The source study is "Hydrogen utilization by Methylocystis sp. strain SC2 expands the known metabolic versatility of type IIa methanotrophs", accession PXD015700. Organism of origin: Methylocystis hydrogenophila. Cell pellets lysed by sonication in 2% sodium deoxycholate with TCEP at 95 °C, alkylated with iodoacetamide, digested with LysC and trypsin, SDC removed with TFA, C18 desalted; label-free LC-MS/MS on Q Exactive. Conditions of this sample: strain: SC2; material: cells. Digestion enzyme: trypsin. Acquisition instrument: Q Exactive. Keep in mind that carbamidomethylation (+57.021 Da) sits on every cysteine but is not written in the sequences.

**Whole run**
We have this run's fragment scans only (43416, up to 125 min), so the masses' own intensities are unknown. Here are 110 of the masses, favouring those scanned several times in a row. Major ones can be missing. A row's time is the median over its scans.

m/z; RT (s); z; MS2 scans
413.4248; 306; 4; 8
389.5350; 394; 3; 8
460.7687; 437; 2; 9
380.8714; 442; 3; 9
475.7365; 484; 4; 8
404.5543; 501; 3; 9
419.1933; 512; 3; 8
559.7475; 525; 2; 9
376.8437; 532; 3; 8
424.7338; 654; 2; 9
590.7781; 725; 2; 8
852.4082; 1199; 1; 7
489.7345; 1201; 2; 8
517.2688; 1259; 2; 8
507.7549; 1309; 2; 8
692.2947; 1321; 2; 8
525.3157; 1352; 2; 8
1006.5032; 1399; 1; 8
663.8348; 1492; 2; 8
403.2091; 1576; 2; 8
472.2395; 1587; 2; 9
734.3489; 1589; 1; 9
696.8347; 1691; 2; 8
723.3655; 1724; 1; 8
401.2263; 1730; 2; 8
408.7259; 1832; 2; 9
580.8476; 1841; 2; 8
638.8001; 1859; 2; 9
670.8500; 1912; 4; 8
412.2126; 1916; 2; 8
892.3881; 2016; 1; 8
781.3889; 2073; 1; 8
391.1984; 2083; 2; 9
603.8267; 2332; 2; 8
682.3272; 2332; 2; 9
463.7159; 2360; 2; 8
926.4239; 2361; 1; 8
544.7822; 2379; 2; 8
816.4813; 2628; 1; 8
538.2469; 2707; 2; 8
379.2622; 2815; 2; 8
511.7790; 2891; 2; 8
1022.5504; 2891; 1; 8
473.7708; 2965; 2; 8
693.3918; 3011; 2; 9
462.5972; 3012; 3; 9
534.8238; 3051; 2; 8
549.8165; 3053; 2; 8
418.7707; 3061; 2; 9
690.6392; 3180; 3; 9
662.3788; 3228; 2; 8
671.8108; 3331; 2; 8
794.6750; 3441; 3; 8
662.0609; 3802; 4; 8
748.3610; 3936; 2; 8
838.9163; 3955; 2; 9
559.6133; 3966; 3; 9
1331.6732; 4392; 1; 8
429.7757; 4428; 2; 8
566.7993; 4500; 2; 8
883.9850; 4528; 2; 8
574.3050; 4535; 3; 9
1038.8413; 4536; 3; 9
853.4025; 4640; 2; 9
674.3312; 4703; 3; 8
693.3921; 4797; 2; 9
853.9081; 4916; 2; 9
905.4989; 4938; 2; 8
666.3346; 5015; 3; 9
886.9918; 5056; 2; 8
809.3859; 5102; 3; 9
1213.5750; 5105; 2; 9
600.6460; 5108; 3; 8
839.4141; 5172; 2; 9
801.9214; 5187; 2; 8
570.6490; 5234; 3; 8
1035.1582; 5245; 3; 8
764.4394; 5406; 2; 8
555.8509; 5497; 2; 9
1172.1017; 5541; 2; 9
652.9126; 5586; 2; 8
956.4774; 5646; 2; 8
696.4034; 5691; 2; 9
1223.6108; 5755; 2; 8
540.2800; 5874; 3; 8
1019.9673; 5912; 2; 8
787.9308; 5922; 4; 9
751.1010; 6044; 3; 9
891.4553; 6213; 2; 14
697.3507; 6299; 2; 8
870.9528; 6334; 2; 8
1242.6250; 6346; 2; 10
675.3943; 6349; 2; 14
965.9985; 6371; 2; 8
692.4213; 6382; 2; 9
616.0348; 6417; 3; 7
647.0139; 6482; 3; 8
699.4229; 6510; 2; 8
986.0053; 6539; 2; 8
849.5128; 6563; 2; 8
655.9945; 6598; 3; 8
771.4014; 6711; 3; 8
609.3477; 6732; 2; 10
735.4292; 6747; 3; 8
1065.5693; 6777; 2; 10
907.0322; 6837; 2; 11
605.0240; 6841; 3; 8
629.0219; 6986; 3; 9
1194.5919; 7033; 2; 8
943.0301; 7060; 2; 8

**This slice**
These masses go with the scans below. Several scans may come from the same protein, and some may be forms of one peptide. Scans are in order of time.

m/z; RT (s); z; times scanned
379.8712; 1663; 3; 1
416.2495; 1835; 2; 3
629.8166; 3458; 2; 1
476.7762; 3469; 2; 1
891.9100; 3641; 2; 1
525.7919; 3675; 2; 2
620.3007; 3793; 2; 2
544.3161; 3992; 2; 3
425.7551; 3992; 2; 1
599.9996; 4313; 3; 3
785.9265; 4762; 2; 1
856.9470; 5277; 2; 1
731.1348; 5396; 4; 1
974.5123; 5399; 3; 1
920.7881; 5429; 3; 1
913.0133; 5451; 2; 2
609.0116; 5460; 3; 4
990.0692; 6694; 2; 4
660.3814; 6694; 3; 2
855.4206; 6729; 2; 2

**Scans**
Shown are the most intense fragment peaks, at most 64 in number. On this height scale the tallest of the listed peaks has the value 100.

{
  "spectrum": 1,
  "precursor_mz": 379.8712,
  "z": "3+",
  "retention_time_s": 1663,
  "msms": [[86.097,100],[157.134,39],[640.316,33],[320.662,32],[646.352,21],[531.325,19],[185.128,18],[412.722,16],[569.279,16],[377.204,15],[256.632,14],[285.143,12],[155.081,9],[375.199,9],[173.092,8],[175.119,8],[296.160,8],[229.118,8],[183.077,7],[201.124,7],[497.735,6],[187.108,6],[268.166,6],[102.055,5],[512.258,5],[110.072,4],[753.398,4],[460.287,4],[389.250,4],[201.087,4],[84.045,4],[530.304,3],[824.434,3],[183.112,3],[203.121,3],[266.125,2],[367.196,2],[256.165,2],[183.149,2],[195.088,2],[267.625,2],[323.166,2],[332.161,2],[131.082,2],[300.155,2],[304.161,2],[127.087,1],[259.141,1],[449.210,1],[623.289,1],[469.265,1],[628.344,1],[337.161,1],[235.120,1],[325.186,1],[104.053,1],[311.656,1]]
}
Putative peptide: EAIAIAGHAER [85%]; or EAIALAGHAER [15%]
These differ only by I and L, which have the same mass.
From: 4-hydroxy-tetrahydrodipicolinate synthase (dapA, A0A3G8M6E5, Methylocystis rosea)
Peak assignments under the best match: 84.05 imm(E-H2O) | 86.10 imm(L/I) | 102.06 a(1) | 110.07 imm(H) | 157.13 AI-CO internal | 173.09 a(2) | 175.12 y(1) | 183.08 b(2)-H2O | 185.13 AI internal | 195.09 GH internal | 201.09 b(2) | 256.17 AIA internal | 256.63 y(4)++ | 266.13 AGH internal | 285.14 y(5)++ | 296.16 b(3)-H2O | 304.16 y(2) | 311.66 y(6)-H2O++ | 320.66 y(6)++ | 337.16 AGHA internal | 367.20 b(4)-H2O | 375.20 y(3) | 377.20 y(7)++ | 412.72 y(8)++ | 469.27 y(9)++ | 512.26 y(4) | 569.28 y(5) | 623.29 y(6)-NH3 | 640.32 y(6) | 753.40 y(7) | 824.43 y(8)

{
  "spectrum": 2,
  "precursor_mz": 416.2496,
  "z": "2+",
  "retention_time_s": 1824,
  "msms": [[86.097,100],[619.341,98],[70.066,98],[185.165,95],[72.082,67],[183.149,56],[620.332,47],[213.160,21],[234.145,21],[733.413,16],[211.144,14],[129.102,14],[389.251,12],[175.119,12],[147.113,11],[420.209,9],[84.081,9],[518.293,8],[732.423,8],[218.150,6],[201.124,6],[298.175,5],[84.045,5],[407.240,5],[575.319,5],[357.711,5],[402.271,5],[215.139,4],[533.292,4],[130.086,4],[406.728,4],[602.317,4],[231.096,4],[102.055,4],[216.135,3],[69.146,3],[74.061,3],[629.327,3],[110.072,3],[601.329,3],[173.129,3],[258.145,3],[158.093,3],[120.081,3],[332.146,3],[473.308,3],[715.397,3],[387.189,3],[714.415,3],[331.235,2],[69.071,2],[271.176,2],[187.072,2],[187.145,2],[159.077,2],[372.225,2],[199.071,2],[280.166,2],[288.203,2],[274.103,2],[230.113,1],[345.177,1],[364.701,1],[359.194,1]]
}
Putative peptide: VITETIR [99%]
From: 4-hydroxy-tetrahydrodipicolinate synthase (dapA, A0A3G8M6E5, Methylocystis rosea)
Peak assignments: 72.08 imm(V) | 74.06 imm(T) | 84.05 imm(E-H2O) | 86.10 imm(L/I) | 102.06 imm(E) | 158.09 y(1)-NH3 | 175.12 y(1) | 185.17 a(2) | 187.15 IT-CO internal | 213.16 b(2) | 215.14 IT internal | 231.10 TE internal | 271.18 y(2)-NH3 | 288.20 y(2) | 332.15 TET internal | 357.71 y(6)-H2O++ | 372.23 y(3)-NH3 | 389.25 y(3) | 518.29 y(4) | 601.33 y(5)-H2O | 602.32 y(5)-NH3 | 619.34 y(5) | 714.42 y(6)-H2O | 715.40 y(6)-NH3 | 732.42 y(6)

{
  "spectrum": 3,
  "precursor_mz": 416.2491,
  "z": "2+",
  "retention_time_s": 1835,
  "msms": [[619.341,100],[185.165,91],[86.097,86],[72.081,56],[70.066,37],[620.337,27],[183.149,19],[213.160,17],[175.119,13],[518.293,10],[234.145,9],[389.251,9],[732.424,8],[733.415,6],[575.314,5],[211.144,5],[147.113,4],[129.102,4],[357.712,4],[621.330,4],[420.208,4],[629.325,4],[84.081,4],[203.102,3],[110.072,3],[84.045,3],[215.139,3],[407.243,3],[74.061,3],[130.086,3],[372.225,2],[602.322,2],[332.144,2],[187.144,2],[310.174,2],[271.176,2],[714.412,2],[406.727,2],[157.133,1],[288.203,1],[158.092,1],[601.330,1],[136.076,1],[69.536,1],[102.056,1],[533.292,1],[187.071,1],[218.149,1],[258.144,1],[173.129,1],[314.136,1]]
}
Same precursor as scan 2 and at about the same time. Recurring here: that scan's b(2), y(1), y(2), y(3), y(4), y(5) and y(6).
Putative peptide: VITETIR [99%]
From: 4-hydroxy-tetrahydrodipicolinate synthase (dapA, A0A3G8M6E5, Methylocystis rosea)
Peak assignments: 72.08 imm(V) | 74.06 imm(T) | 84.05 imm(E-H2O) | 86.10 imm(L/I) | 102.06 imm(E) | 158.09 y(1)-NH3 | 175.12 y(1) | 185.17 a(2) | 187.14 IT-CO internal | 213.16 b(2) | 215.14 IT internal | 271.18 y(2)-NH3 | 288.20 y(2) | 310.17 y(5)++ | 314.14 TET-H2O internal | 332.14 TET internal | 357.71 y(6)-H2O++ | 372.23 y(3)-NH3 | 389.25 y(3) | 407.24 p-H2O++ | 518.29 y(4) | 601.33 y(5)-H2O | 619.34 y(5) | 714.41 y(6)-H2O | 732.42 y(6)

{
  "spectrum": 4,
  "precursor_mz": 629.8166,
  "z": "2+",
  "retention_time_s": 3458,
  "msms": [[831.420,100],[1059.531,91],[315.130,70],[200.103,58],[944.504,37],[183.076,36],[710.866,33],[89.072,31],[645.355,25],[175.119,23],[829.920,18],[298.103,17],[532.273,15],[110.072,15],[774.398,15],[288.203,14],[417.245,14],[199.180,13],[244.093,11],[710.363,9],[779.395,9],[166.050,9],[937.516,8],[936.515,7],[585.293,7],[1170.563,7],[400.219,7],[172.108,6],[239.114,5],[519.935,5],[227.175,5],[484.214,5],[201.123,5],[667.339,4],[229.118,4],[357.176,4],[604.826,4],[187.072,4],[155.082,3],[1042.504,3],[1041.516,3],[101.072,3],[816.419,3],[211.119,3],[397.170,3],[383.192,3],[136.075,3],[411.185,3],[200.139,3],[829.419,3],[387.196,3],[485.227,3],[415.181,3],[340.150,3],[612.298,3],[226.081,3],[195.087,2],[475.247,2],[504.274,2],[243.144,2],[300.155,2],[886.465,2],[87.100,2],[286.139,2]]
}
Putative peptide: AQDLGELDELR [99%]
From: Co-chaperone YbbN (F7D13_02605, A0ABX6EEW0, Methylocystis rosea)
Peak assignments: 101.07 imm(Q) | 172.11 a(2) | 175.12 y(1) | 183.08 b(2)-NH3 | 187.07 GE internal | 200.10 b(2) | 201.12 DL-CO internal | 229.12 DL internal | 244.09 QD internal | 286.14 DLG internal | 288.20 y(2) | 298.10 b(3)-NH3 | 300.16 LGE internal | 315.13 b(3) | 357.18 QDL internal | 400.22 y(3)-NH3 | 411.19 b(4)-NH3 | 415.18 DLGE internal | 417.25 y(3) | 532.27 y(4) | 585.29 y(10)-H2O++ | 645.36 y(5) | 774.40 y(6) | 831.42 y(7) | 944.50 y(8) | 1041.52 y(9)-H2O | 1042.50 y(9)-NH3 | 1059.53 y(9) | 1170.56 y(10)-NH3

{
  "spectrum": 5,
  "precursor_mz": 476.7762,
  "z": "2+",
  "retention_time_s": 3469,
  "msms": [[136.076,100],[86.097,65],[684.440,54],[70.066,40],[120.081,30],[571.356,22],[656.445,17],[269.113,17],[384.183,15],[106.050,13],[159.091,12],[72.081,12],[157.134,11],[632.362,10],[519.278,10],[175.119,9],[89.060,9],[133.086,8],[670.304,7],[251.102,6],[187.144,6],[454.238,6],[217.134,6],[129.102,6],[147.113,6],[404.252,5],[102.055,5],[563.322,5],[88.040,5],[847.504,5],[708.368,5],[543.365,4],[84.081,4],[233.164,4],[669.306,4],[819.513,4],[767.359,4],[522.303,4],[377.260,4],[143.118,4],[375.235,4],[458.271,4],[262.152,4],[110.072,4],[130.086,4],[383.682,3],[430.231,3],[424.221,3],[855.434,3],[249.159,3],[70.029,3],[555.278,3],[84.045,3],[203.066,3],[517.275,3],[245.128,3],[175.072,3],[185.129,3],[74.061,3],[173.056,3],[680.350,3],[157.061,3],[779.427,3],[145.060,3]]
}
Putative peptide: RLSTLLYS [40%]
From: Co-chaperone YbbN (F7D13_02605, A0ABX6EEW0, Methylocystis rosea), if the peptide is right
Peak assignments: 74.06 imm(T) | 86.10 imm(L/I) | 88.04 y(1)-H2O | 106.05 y(1) | 136.08 imm(Y) | 251.10 y(2)-H2O | 269.11 y(2) | 458.27 b(4) | 543.37 a(5) | 571.36 b(5) | 656.45 a(6) | 684.44 b(6) | 819.51 a(7) | 847.50 b(7)

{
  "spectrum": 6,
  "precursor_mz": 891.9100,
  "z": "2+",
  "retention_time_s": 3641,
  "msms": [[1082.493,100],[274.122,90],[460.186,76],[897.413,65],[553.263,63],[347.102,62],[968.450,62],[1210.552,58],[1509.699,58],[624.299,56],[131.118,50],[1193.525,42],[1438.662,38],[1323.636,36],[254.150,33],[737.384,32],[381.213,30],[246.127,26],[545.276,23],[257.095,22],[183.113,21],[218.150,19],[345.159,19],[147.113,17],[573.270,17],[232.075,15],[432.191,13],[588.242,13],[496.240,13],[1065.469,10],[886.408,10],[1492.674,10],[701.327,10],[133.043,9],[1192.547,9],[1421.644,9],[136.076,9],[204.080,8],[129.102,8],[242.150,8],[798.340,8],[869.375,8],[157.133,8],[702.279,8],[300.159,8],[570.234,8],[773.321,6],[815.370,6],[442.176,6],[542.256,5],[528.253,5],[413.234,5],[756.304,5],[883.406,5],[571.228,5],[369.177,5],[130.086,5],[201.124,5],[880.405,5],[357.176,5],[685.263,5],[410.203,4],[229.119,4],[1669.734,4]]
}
Putative peptide: LCADLQNACLAGDYAK [99%]
From: 4-hydroxy-tetrahydrodipicolinate synthase (dapA, A0A3G8M6E5, Methylocystis rosea)
Peak assignments: 129.10 y(1)-H2O | 130.09 y(1)-NH3 | 133.04 imm(C(cam)) | 136.08 imm(Y) | 147.11 y(1) | 201.12 y(2)-NH3 | 204.08 CA-CO internal | 218.15 y(2) | 229.12 DL internal | 232.08 CA internal | 242.15 LQ internal | 246.13 a(2) | 274.12 b(2) | 345.16 b(3) | 347.10 CAD internal | 357.18 DLQ internal | 381.21 y(3) | 432.19 a(4) | 442.18 b(4)-H2O | 460.19 b(4) | 496.24 y(4) | 545.28 a(5) | 553.26 y(5) | 573.27 b(5) | 624.30 y(6) | 701.33 b(6) | 737.38 y(7) | 798.34 b(7)-NH3 | 815.37 b(7) | 869.38 b(8)-NH3 | 883.41 p-NH3++ | 886.41 b(8) | 897.41 y(8) | 968.45 y(9) | 1065.47 y(10)-NH3 | 1082.49 y(10) | 1192.55 y(11)-H2O | 1193.53 y(11)-NH3 | 1210.55 y(11) | 1323.64 y(12) | 1421.64 y(13)-NH3 | 1438.66 y(13) | 1492.67 y(14)-NH3 | 1509.70 y(14) | 1669.73 y(15)

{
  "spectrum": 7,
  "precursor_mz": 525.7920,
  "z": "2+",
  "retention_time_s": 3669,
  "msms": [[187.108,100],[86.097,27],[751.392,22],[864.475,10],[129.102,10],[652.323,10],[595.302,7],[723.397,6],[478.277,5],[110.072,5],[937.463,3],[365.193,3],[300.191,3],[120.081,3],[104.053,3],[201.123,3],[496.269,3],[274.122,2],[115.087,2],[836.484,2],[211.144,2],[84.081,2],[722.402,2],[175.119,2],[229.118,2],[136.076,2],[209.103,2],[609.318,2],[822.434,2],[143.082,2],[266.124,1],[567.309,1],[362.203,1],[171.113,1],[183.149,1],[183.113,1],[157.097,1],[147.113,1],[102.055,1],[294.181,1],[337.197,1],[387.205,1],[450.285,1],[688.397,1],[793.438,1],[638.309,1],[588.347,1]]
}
Putative peptide: AAMIHAGVLPA [99%]
From: 4-hydroxy-tetrahydrodipicolinate synthase (dapA, A0A3G8M6E5, Methylocystis rosea)
Peak assignments: 86.10 imm(L/I) | 104.05 imm(M) | 110.07 imm(H) | 115.09 a(2) | 129.10 GV-CO internal | 143.08 b(2) | 157.10 GV internal | 183.15 LP-CO internal | 187.11 y(2) | 209.10 HA internal | 211.14 LP internal | 266.12 HAG internal | 274.12 b(3) | 300.19 y(3) | 365.19 HAGV internal | 387.21 b(4) | 567.31 a(6) | 595.30 b(6) | 652.32 b(7) | 723.40 a(8) | 751.39 b(8) | 836.48 a(9) | 864.48 b(9)

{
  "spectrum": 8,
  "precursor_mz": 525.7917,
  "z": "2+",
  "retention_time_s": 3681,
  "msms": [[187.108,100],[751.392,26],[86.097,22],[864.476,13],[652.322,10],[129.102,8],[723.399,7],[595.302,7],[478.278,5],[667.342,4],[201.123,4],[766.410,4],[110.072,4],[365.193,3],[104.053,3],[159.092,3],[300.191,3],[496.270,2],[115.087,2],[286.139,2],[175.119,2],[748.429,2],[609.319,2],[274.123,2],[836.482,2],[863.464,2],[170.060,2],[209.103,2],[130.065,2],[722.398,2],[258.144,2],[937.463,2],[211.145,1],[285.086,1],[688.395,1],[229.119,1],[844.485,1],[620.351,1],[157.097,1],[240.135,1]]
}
The same precursor as scan 7 and at about the same time. Shared peaks include that scan's b(3), b(6), b(7), b(8), b(9), y(2) and y(3).
Putative peptide: AAMIHAGVLPA [99%]
From: 4-hydroxy-tetrahydrodipicolinate synthase (dapA, A0A3G8M6E5, Methylocystis rosea)
Peak assignments: 86.10 imm(L/I) | 104.05 imm(M) | 110.07 imm(H) | 115.09 a(2) | 129.10 GV-CO internal | 157.10 GV internal | 187.11 y(2) | 209.10 HA internal | 211.15 LP internal | 274.12 b(3) | 300.19 y(3) | 365.19 HAGV internal | 595.30 b(6) | 652.32 b(7) | 723.40 a(8) | 751.39 b(8) | 836.48 a(9) | 864.48 b(9)

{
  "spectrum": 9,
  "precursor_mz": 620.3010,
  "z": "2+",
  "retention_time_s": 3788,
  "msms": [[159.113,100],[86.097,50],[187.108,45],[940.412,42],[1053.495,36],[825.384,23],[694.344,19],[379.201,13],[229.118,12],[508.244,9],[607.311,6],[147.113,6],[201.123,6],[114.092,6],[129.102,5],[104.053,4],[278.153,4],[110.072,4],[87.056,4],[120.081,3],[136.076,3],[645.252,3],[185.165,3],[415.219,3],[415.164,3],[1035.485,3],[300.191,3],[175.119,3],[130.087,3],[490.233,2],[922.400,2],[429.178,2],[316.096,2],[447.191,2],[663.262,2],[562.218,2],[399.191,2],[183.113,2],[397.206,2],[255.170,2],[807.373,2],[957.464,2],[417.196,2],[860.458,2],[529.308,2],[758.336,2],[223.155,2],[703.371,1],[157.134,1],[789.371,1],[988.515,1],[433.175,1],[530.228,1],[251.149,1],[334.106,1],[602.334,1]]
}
Putative peptide: SVIDMSVETMK [99%]
From: 4-hydroxy-tetrahydrodipicolinate synthase (dapA, A0A3G8M6E5, Methylocystis rosea)
Peak assignments: 86.10 imm(L/I) | 104.05 imm(M) | 129.10 y(1)-H2O | 130.09 y(1)-NH3 | 147.11 y(1) | 159.11 a(2) | 187.11 b(2) | 201.12 ID-CO internal | 229.12 ID internal | 278.15 y(2) | 300.19 b(3) | 316.10 DMS-H2O internal | 334.11 DMS internal | 379.20 y(3) | 397.21 b(4)-H2O | 415.22 b(4) | 417.20 SVET internal | 433.18 DMSV internal | 447.19 IDMS internal | 490.23 y(4)-H2O | 508.24 y(4) | 607.31 y(5) | 694.34 y(6) | 807.37 y(7)-H2O | 825.38 y(7) | 922.40 y(8)-H2O | 940.41 y(8) | 1035.49 y(9)-H2O | 1053.50 y(9)

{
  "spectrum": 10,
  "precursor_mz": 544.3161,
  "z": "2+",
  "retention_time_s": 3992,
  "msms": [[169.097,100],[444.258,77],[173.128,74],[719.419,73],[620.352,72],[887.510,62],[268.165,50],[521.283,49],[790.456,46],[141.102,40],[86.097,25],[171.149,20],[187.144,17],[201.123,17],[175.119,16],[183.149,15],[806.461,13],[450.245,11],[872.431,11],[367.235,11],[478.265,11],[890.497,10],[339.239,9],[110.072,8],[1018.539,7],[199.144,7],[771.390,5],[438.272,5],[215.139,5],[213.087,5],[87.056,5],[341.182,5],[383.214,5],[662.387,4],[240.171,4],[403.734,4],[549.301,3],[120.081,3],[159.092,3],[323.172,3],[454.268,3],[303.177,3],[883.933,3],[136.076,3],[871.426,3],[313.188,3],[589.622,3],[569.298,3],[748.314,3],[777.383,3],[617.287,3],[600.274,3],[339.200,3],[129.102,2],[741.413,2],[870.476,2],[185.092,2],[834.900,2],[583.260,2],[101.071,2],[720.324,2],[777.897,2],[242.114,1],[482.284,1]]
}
Putative peptide: SIPAVVAFQR [99%]
From: Co-chaperone YbbN (F7D13_02605, A0ABX6EEW0, Methylocystis rosea)
Peak assignments: 86.10 imm(L/I) | 101.07 imm(Q) | 120.08 imm(F) | 141.10 PA-CO internal | 169.10 PA internal | 171.15 VV-CO internal | 173.13 a(2) | 175.12 y(1) | 199.14 VV internal | 201.12 b(2) | 268.17 PAV internal | 303.18 y(2) | 367.24 PAVV internal | 438.27 PAVVA internal | 444.26 y(8)++ | 450.25 y(3) | 521.28 y(4) | 620.35 y(5) | 719.42 y(6) | 790.46 y(7) | 870.48 y(8)-NH3 | 887.51 y(8)

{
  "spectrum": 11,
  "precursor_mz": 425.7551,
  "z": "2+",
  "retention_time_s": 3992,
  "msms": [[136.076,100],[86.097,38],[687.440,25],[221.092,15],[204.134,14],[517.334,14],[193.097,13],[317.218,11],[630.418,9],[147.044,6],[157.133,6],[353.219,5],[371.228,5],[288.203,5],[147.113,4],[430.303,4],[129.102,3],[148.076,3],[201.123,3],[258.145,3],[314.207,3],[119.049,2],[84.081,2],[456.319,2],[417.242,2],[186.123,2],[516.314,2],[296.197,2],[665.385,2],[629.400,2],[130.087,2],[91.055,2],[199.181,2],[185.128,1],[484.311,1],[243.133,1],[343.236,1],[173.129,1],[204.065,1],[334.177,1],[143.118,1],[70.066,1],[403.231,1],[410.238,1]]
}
Putative peptide: YGLSLLGK [99%]
From: 4-hydroxy-tetrahydrodipicolinate synthase (dapA, A0A3G8M6E5, Methylocystis rosea)
Peak assignments: 84.08 imm(K-NH3) | 86.10 imm(L/I) | 129.10 y(1)-H2O | 130.09 y(1)-NH3 | 136.08 imm(Y) | 147.11 y(1) | 173.13 LS-CO internal | 186.12 y(2)-H2O | 193.10 a(2) | 201.12 LS internal | 204.13 y(2) | 221.09 b(2) | 258.15 GLS internal | 296.20 LSL-H2O internal | 314.21 LSL internal | 317.22 y(3) | 334.18 b(3) | 371.23 GLSL internal | 417.24 p-NH3++ | 430.30 y(4) | 517.33 y(5) | 630.42 y(6) | 687.44 y(7)

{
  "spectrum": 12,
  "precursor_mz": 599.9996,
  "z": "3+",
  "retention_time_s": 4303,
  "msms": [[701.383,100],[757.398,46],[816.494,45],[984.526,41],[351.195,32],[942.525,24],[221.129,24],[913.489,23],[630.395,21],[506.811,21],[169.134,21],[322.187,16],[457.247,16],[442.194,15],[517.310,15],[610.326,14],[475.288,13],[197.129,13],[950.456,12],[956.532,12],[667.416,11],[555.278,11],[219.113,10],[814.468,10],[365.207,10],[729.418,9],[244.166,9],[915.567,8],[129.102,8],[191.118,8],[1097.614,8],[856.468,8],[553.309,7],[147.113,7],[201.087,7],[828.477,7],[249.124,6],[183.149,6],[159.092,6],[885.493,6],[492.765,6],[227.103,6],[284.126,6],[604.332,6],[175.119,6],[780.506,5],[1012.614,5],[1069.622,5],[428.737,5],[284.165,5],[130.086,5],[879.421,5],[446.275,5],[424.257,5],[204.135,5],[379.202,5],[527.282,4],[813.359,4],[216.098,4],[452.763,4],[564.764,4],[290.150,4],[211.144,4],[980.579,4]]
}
Putative peptide: GRPID[+14.0157]GFVGALPESQIK [65%]; or GR[+14.0157]PIDGFVGALPESQIK [20%]
The site of the modification is ambiguous.
From: Co-chaperone YbbN (F7D13_02605, A0ABX6EEW0, Methylocystis rosea)
Peak assignments under the best match: 129.10 y(1)-H2O | 130.09 y(1)-NH3 | 147.11 y(1) | 183.15 PI-CO internal | 211.14 PI internal | 216.10 SQ internal | 227.10 PE internal | 351.20 y(6)++ | 379.20 b(7)++ | 428.74 b(8)++ | 442.19 PESQ internal | 457.25 b(9)++ | 475.29 y(4) | 492.77 b(10)++ | 553.31 b(5) | 555.28 PESQI internal | 604.33 y(5) | 610.33 b(6) | 701.38 y(6) | 757.40 b(7) | 814.47 y(7) | 828.48 a(8) | 856.47 b(8) | 885.49 a(9) | 913.49 b(9) | 942.53 y(9) | 956.53 a(10) | 984.53 b(10) | 1069.62 a(11) | 1097.61 b(11)

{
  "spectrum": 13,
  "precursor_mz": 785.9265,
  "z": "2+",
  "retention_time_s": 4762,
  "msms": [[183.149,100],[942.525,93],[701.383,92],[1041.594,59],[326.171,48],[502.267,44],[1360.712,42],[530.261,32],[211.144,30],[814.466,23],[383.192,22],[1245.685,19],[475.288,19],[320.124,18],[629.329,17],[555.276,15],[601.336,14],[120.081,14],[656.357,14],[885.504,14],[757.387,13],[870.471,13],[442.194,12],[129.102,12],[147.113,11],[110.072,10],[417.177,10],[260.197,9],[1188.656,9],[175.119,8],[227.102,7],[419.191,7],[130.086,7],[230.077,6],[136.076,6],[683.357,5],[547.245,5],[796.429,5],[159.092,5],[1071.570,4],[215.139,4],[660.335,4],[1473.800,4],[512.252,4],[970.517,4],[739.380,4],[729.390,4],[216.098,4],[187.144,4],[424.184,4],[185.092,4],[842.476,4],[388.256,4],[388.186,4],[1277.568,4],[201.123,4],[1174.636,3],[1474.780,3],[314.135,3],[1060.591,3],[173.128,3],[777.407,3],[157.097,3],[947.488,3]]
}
Putative peptide: PIDGFVGALPESQIK [99%]
From: Co-chaperone YbbN (F7D13_02605, A0ABX6EEW0, Methylocystis rosea)
Peak assignments: 120.08 imm(F) | 129.10 y(1)-H2O | 130.09 y(1)-NH3 | 147.11 y(1) | 157.10 VG internal | 183.15 a(2) | 211.14 b(2) | 216.10 SQ internal | 227.10 PE internal | 260.20 y(2) | 314.14 PES internal | 320.12 DGF internal | 326.17 b(3) | 383.19 b(4) | 388.26 y(3) | 419.19 DGFV internal | 442.19 PESQ internal | 475.29 y(4) | 502.27 a(5) | 512.25 b(5)-H2O | 530.26 b(5) | 555.28 PESQI internal | 601.34 a(6) | 629.33 b(6) | 701.38 y(6) | 729.39 a(8) | 739.38 b(8)-H2O | 757.39 b(8) | 777.41 p-NH3++ | 814.47 y(7) | 842.48 a(9) | 870.47 b(9) | 885.50 y(8) | 942.53 y(9) | 1041.59 y(10) | 1188.66 y(11) | 1245.69 y(12) | 1360.71 y(13) | 1473.80 y(14)

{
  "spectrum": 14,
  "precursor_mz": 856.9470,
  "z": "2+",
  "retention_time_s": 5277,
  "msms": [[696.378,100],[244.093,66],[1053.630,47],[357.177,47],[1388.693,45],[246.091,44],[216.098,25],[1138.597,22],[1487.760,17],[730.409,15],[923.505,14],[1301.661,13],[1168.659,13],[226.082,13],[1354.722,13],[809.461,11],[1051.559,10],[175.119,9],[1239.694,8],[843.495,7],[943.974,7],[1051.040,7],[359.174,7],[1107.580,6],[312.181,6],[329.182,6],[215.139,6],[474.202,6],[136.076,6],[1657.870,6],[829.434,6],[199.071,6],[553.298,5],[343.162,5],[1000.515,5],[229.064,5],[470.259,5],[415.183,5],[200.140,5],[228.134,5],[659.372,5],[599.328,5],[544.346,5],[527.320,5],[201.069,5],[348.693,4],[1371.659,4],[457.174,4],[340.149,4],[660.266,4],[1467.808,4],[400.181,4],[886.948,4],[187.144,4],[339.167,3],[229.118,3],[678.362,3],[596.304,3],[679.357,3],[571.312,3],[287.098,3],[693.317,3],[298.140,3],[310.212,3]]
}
Putative peptide: MNIDADPLIADQLGVK [99%]
From: Co-chaperone YbbN (F7D13_02605, A0ABX6EEW0, Methylocystis rosea)
Peak assignments: 229.06 b(2)-NH3 | 246.09 b(2) | 343.16 NID internal | 357.18 DQL internal | 359.17 b(3) | 415.18 IDAD internal | 457.17 b(4)-NH3 | 474.20 b(4) | 527.32 y(10)++ | 544.35 y(5) | 659.37 y(6) | 660.27 b(6) | 730.41 y(7) | 843.50 y(8) | 1053.63 y(10) | 1168.66 y(11) | 1239.69 y(12) | 1354.72 y(13) | 1467.81 y(14)

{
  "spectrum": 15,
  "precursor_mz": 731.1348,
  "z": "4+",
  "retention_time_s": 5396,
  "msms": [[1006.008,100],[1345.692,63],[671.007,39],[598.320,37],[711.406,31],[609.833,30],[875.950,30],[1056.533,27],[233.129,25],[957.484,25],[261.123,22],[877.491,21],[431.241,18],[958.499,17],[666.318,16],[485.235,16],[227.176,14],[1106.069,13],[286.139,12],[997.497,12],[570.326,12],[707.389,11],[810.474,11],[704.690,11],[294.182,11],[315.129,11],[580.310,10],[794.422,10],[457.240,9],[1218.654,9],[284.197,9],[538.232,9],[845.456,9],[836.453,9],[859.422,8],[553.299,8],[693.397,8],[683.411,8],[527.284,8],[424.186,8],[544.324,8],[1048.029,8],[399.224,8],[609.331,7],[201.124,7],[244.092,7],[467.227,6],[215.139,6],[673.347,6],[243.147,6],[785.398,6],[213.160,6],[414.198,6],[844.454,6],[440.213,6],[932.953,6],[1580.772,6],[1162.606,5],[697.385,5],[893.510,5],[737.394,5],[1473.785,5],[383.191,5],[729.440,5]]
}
Putative peptide: AGADGLLIVTPYYNKPNQEGLYLHFK [99%]
From: 4-hydroxy-tetrahydrodipicolinate synthase (dapA, A0A3G8M6E5, Methylocystis rosea)
Peak assignments: 201.12 VT internal | 213.16 IV internal | 227.18 LL internal | 233.13 PY-CO internal | 243.15 NK internal | 244.09 GAD internal | 261.12 PY internal | 284.20 GLL internal | 286.14 DGL internal | 294.18 y(2) | 315.13 b(4) | 399.22 DGLL internal | 424.19 PYY internal | 431.24 y(3) | 457.24 a(6) | 467.23 b(6)-H2O | 485.24 b(6) | 538.23 PYYN internal | 544.32 y(4) | 570.33 a(7) | 580.31 b(7)-H2O | 598.32 b(7) | 671.01 y(16)+++ | 673.35 y(11)++ | 683.41 a(8) | 693.40 b(8)-H2O | 704.69 y(17)+++ | 707.39 y(5) | 711.41 b(8) | 737.39 y(12)++ | 794.42 y(13)++ | 810.47 b(9) | 875.95 y(14)++ | 877.49 y(7) | 893.51 b(10)-H2O | 957.48 y(15)++ | 958.50 b(18)++ | 997.50 y(16)-NH3++ | 1006.01 y(16)++ | 1056.53 y(17)++ | 1106.07 y(18)++ | 1162.61 y(19)++ | 1345.69 y(11) | 1473.79 y(12)

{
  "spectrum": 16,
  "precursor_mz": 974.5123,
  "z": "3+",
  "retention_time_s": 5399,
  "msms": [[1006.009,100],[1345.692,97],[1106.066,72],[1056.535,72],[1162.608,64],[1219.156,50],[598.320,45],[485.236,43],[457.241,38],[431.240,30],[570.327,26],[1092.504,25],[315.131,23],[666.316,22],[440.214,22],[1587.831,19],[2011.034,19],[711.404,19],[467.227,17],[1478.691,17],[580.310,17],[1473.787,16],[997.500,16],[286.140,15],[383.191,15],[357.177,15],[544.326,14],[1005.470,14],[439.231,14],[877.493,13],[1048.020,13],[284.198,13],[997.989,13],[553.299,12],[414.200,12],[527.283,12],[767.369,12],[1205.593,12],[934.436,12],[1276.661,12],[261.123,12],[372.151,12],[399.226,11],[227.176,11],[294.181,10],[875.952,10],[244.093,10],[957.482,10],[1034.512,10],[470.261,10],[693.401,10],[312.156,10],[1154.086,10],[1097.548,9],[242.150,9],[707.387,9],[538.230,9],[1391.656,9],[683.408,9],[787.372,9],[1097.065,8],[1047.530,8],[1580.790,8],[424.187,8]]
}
Same neutral mass as scan 15, in a different charge state and at about the same time. The peaks in common include that scan's y(11), y(12), y(14)++, y(15)++, y(16)++, y(17)++, y(18)++ and y(19)++.
Putative peptide: AGADGLLIVTPYYNKPNQEGLYLHFK [99%]
From: 4-hydroxy-tetrahydrodipicolinate synthase (dapA, A0A3G8M6E5, Methylocystis rosea)
Peak assignments: 227.18 LL internal | 244.09 GAD internal | 261.12 PY internal | 284.20 GLL internal | 286.14 DGL internal | 294.18 y(2) | 315.13 b(4) | 357.18 ADGL internal | 372.15 b(5) | 399.23 DGLL internal | 424.19 PYY internal | 431.24 y(3) | 457.24 a(6) | 467.23 b(6)-H2O | 485.24 b(6) | 538.23 PYYN internal | 544.33 y(4) | 570.33 a(7) | 580.31 b(7)-H2O | 598.32 b(7) | 683.41 a(8) | 693.40 b(8)-H2O | 707.39 y(5) | 711.40 b(8) | 875.95 y(14)++ | 877.49 y(7) | 957.48 y(15)++ | 997.50 y(16)-NH3++ | 1006.01 y(16)++ | 1047.53 y(17)-H2O++ | 1048.02 y(17)-NH3++ | 1056.54 y(17)++ | 1097.07 y(18)-H2O++ | 1097.55 y(18)-NH3++ | 1106.07 y(18)++ | 1154.09 y(19)-NH3++ | 1162.61 y(19)++ | 1219.16 y(20)++ | 1345.69 y(11) | 1473.79 y(12) | 1587.83 y(13)

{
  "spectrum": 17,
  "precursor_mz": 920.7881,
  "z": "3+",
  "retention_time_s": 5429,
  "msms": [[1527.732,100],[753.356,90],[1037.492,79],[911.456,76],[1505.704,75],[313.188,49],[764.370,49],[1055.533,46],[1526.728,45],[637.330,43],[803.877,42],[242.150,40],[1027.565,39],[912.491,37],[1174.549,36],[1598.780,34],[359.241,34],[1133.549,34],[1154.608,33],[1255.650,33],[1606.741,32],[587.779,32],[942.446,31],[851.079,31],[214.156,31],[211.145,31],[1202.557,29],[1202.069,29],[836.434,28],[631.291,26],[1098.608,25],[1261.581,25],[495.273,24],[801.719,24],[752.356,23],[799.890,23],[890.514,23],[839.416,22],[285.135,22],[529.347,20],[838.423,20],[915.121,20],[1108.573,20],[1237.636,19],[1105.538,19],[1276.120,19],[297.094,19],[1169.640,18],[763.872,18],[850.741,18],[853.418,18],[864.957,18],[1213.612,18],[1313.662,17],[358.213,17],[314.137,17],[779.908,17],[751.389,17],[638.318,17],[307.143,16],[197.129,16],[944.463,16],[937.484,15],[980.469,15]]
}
Putative peptide: PIFHGSMTALVTPFSHGEVDYDALR [99%]
From: 4-hydroxy-tetrahydrodipicolinate synthase (dapA, A0A3G8M6E5, Methylocystis rosea)
Peak assignments: 211.15 b(2) | 285.14 FH internal | 358.21 b(3) | 359.24 y(3) | 495.27 b(4) | 587.78 y(10)++ | 631.29 y(11)++ | 637.33 y(5) | 752.36 y(6) | 753.36 y(13)++ | 801.72 y(22)+++ | 803.88 y(14)++ | 850.74 y(23)+++ | 851.08 y(23)+++ isotope | 853.42 y(15)++ | 915.12 p-NH3+++ | 942.45 b(9) | 980.47 y(8) | 1037.49 y(9) | 1055.53 b(10) | 1133.55 y(21)++ | 1154.61 b(11) | 1174.55 y(10) | 1202.07 y(22)++ | 1237.64 b(12)-H2O | 1255.65 b(12) | 1261.58 y(11) | 1505.70 y(13) | 1606.74 y(14)

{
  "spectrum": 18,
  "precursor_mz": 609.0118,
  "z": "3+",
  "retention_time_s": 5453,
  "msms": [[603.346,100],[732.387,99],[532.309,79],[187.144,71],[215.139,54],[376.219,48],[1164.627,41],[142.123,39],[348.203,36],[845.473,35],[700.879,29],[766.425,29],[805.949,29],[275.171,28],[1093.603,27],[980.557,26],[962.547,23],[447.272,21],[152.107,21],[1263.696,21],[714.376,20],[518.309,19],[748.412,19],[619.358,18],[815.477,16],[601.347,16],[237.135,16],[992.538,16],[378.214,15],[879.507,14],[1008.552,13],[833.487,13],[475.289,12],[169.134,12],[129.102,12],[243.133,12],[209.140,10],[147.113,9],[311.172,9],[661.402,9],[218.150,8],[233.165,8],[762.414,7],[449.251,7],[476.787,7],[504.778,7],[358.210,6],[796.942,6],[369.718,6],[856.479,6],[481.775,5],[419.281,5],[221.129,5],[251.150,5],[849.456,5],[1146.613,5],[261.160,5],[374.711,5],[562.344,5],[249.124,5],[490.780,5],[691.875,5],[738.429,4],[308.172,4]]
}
Putative peptide: LTPLHVATFIEAGVTGAK [99%]
From: 4-hydroxy-tetrahydrodipicolinate synthase (dapA, A0A3G8M6E5, Methylocystis rosea)
Peak assignments: 129.10 y(1)-H2O | 147.11 y(1) | 187.14 a(2) | 209.14 HV-CO internal | 215.14 b(2) | 218.15 y(2) | 221.13 TF-CO internal | 233.17 FI-CO internal | 237.14 HV internal | 243.13 IE internal | 249.12 TF internal | 251.15 LH internal | 261.16 FI internal | 275.17 y(3) | 308.17 HVA internal | 348.20 PLH internal | 358.21 y(4)-H2O | 376.22 y(4) | 447.27 PLHV internal | 449.25 TPLH internal | 475.29 y(5) | 481.78 b(9)-H2O++ | 490.78 b(9)++ | 518.31 PLHVA internal | 532.31 y(6) | 603.35 y(7) | 619.36 PLHVAT internal | 661.40 b(6) | 691.88 y(14)-H2O++ | 700.88 y(14)++ | 714.38 y(8)-H2O | 732.39 y(8) | 748.41 y(15)-H2O++ | 796.94 y(16)-H2O++ | 805.95 y(16)++ | 815.48 b(8)-H2O | 833.49 b(8) | 845.47 y(9) | 856.48 y(17)++ | 962.55 b(9)-H2O | 980.56 b(9) | 992.54 y(10) | 1146.61 y(12)-H2O | 1164.63 y(12) | 1263.70 y(13)

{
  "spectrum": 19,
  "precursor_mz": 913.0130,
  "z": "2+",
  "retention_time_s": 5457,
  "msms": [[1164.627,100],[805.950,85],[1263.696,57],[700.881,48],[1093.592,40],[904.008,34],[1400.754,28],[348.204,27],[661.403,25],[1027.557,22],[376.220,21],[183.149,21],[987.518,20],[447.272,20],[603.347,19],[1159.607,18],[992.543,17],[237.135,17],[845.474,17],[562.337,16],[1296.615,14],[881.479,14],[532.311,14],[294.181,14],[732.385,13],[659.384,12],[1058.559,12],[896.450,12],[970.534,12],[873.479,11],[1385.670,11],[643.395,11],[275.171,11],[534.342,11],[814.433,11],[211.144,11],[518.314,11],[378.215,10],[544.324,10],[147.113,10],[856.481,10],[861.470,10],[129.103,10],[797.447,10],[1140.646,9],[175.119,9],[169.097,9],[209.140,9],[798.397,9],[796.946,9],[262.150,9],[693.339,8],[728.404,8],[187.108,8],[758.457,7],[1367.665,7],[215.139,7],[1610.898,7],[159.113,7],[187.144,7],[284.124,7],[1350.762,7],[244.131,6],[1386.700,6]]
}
Same neutral mass as scan 18, in a different charge state and at about the same time. The peaks in common include that scan's y(8), y(9), y(10), y(12), y(13), y(14)++, y(16)++ and y(17)++.
Putative peptide: LTPLHVATFIEAGVTGAK [99%]
From: 4-hydroxy-tetrahydrodipicolinate synthase (dapA, A0A3G8M6E5, Methylocystis rosea)
Peak assignments: 129.10 y(1)-H2O | 147.11 y(1) | 183.15 PL-CO internal | 187.14 a(2) | 209.14 HV-CO internal | 211.14 PL internal | 215.14 b(2) | 237.14 HV internal | 275.17 y(3) | 294.18 b(3)-H2O | 348.20 PLH internal | 376.22 y(4) | 447.27 PLHV internal | 532.31 y(6) | 534.34 a(5) | 544.32 b(5)-H2O | 562.34 b(5) | 603.35 y(7) | 643.40 b(6)-H2O | 661.40 b(6) | 700.88 y(14)++ | 732.39 y(8) | 796.95 y(16)-H2O++ | 797.45 y(16)-H2O++ isotope | 805.95 y(16)++ | 845.47 y(9) | 856.48 y(17)++ | 904.01 p-H2O++ | 992.54 y(10) | 1093.59 y(11) | 1164.63 y(12) | 1263.70 y(13) | 1400.75 y(14) | 1610.90 y(16)

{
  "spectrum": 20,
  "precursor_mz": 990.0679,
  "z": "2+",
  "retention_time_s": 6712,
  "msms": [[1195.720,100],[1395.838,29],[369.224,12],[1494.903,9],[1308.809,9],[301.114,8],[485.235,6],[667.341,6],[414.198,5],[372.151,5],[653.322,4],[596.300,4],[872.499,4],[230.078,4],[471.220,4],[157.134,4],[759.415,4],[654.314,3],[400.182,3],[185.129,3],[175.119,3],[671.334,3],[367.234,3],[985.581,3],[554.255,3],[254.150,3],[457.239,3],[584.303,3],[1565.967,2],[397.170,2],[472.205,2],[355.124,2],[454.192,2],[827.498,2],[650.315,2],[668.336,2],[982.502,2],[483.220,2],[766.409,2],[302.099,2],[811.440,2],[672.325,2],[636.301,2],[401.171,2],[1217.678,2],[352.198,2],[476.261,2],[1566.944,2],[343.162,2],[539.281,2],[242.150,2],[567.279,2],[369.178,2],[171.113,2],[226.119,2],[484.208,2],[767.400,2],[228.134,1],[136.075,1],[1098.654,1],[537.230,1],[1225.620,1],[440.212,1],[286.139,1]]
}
Putative peptide: AINDAVSIPIIIYNIPPR [99%]
From: 4-hydroxy-tetrahydrodipicolinate synthase (dapA, A0A3G8M6E5, Methylocystis rosea)
Peak assignments: 136.08 imm(Y) | 157.13 a(2) | 171.11 AV internal | 175.12 y(1) | 185.13 b(2) | 228.13 IN internal | 230.08 ND internal | 286.14 DAV internal | 301.11 NDA internal | 343.16 IND internal | 352.20 y(3)-NH3 | 369.22 y(3) | 397.17 b(4)-NH3 | 400.18 NDAV internal | 414.20 b(4) | 457.24 a(5) | 485.24 b(5) | 567.28 b(6)-NH3 | 584.30 b(6) | 653.32 b(7)-H2O | 654.31 b(7)-NH3 | 671.33 b(7) | 759.42 y(6) | 766.41 b(8)-H2O | 767.40 b(8)-NH3 | 872.50 y(7) | 985.58 y(8) | 1195.72 y(10) | 1308.81 y(11) | 1395.84 y(12) | 1494.90 y(13)

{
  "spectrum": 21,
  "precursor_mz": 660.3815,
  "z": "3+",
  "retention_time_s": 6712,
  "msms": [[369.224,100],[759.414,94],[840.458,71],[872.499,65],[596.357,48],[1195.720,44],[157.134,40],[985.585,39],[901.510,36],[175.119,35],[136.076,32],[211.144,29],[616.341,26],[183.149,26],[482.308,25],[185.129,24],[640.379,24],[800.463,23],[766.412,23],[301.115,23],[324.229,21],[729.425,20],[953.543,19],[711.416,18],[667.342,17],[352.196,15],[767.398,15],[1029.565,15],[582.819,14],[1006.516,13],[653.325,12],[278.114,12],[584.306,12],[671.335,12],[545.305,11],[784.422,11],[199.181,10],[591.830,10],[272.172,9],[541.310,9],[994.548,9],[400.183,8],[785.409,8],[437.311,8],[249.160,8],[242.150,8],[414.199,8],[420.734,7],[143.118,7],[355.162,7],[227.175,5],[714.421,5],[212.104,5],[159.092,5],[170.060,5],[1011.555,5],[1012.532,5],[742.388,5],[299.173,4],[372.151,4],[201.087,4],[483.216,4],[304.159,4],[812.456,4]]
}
Same neutral mass as scan 20, at another charge and at about the same time. The peaks in common include scan 20's b(6), b(7), y(1), y(3), y(6), y(7), y(8) and y(10).
Putative peptide: AINDAVSIPIIIYNIPPR [99%]
From: 4-hydroxy-tetrahydrodipicolinate synthase (dapA, A0A3G8M6E5, Methylocystis rosea)
Peak assignments: 136.08 imm(Y) | 157.13 a(2) | 175.12 y(1) | 183.15 IP-CO internal | 185.13 b(2) | 199.18 II-CO internal | 211.14 IP internal | 227.18 II internal | 272.17 y(2) | 278.11 YN internal | 299.17 b(3) | 301.12 NDA internal | 324.23 IPI internal | 352.20 y(3)-NH3 | 369.22 y(3) | 400.18 NDAV internal | 414.20 b(4) | 437.31 IPII internal | 482.31 y(4) | 584.31 b(6) | 596.36 y(5) | 653.33 b(7)-H2O | 671.34 b(7) | 714.42 PIIIYN internal | 742.39 y(6)-NH3 | 759.41 y(6) | 766.41 b(8)-H2O | 767.40 b(8)-NH3 | 784.42 b(8) | 872.50 y(7) | 985.59 y(8) | 994.55 b(10) | 1195.72 y(10)
Further peaks fit a co-eluting peptide: RLEAAVAELQTALAQLER (3+), giving 304.16 y(2) | 541.31 b(5) | 545.31 y(4) | 616.34 y(5) | 640.38 b(6) | 711.42 b(7) | 729.43 y(6) | 800.46 y(7) | 840.46 b(8) | 901.51 y(8) | 953.54 b(9) | 1029.57 y(9)

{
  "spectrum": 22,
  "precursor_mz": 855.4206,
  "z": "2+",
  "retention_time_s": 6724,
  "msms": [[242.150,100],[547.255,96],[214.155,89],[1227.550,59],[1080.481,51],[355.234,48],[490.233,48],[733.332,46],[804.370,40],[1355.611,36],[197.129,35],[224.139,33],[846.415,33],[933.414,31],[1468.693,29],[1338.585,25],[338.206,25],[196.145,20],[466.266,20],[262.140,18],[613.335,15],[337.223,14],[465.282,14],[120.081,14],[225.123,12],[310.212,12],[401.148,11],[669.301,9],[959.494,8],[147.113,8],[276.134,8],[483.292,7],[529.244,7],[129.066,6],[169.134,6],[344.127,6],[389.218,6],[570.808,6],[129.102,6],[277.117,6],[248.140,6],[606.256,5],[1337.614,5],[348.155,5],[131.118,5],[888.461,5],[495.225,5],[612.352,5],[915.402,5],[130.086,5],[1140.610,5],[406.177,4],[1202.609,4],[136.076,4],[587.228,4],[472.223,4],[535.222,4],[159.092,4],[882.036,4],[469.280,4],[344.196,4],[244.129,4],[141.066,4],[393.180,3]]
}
Putative peptide: QLIQFFEAWGPMDK [99%]
From: Co-chaperone YbbN (F7D13_02605, A0ABX6EEW0, Methylocystis rosea)
Peak assignments: 120.08 imm(F) | 129.10 y(1)-H2O | 130.09 y(1)-NH3 | 147.11 y(1) | 159.09 imm(W) | 214.16 a(2) | 224.14 b(2)-H2O | 225.12 b(2)-NH3 | 242.15 b(2) | 244.13 y(2)-H2O | 248.14 QF-CO internal | 262.14 y(2) | 276.13 QF internal | 277.12 FE internal | 337.22 b(3)-H2O | 338.21 b(3)-NH3 | 344.13 PMD internal | 348.16 FEA internal | 355.23 b(3) | 389.22 IQF internal | 393.18 y(3) | 401.15 GPMD internal | 465.28 b(4)-H2O | 466.27 b(4)-NH3 | 472.22 y(4)-H2O | 483.29 b(4) | 490.23 y(4) | 495.23 FFEA internal | 529.24 y(5)-H2O | 547.26 y(5) | 612.35 b(5)-H2O | 613.34 b(5)-NH3 | 669.30 y(11)-H2O++ | 733.33 y(6) | 804.37 y(7) | 846.42 p-H2O++ | 888.46 b(7)-H2O | 915.40 y(8)-H2O | 933.41 y(8) | 959.49 b(8)-H2O | 1080.48 y(9) | 1202.61 b(10)-H2O | 1227.55 y(10) | 1338.59 y(11)-NH3 | 1355.61 y(11) | 1468.69 y(12)

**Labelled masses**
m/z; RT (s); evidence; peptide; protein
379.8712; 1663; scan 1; EAIAIAGHAER; dapA
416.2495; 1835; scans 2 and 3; VITETIR; dapA
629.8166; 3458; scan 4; AQDLGELDELR; Co-chaperone YbbN (A0ABX6EEW0)
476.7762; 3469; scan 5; RLSTLLYS (only a guess); Co-chaperone YbbN (A0ABX6EEW0), if the peptide is right
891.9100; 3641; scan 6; LCADLQNACLAGDYAK; dapA
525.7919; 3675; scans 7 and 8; AAMIHAGVLPA; dapA
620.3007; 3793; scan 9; SVIDMSVETMK; dapA
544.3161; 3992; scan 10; SIPAVVAFQR; Co-chaperone YbbN (A0ABX6EEW0)
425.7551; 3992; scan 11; YGLSLLGK; dapA
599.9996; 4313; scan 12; GRPID[+14.0157]GFVGALPESQIK (site uncertain); Co-chaperone YbbN (A0ABX6EEW0)
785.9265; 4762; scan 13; PIDGFVGALPESQIK; Co-chaperone YbbN (A0ABX6EEW0)
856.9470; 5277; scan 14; MNIDADPLIADQLGVK; Co-chaperone YbbN (A0ABX6EEW0)
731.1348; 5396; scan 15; AGADGLLIVTPYYNKPNQEGLYLHFK; dapA
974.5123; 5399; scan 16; AGADGLLIVTPYYNKPNQEGLYLHFK; dapA
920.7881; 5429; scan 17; PIFHGSMTALVTPFSHGEVDYDALR; dapA
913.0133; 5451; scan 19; LTPLHVATFIEAGVTGAK; dapA
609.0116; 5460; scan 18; LTPLHVATFIEAGVTGAK; dapA
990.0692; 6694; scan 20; AINDAVSIPIIIYNIPPR; dapA
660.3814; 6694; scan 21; AINDAVSIPIIIYNIPPR; dapA
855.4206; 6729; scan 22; QLIQFFEAWGPMDK; Co-chaperone YbbN (A0ABX6EEW0)

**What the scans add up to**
- Scans 1, 2, 3, 6, 7, 8, 9, 11, 15, 16, 17, 18, 19, 20 and 21: 10 peptides of 4-hydroxy-tetrahydrodipicolinate synthase (dapA, A0A3G8M6E5, Methylocystis rosea). These scans cover residues 5-29, 63-69, 88-153, 217-232, 240-265 and 287-297 of its 297 residues.
- Scans 4, 10, 12, 13, 14 and 22: 6 peptides of Co-chaperone YbbN (F7D13_02605, A0ABX6EEW0, Methylocystis rosea). These scans cover residues 70-112, 208-218 and 269-282 of its 297 residues. Scan 5 may belong here too.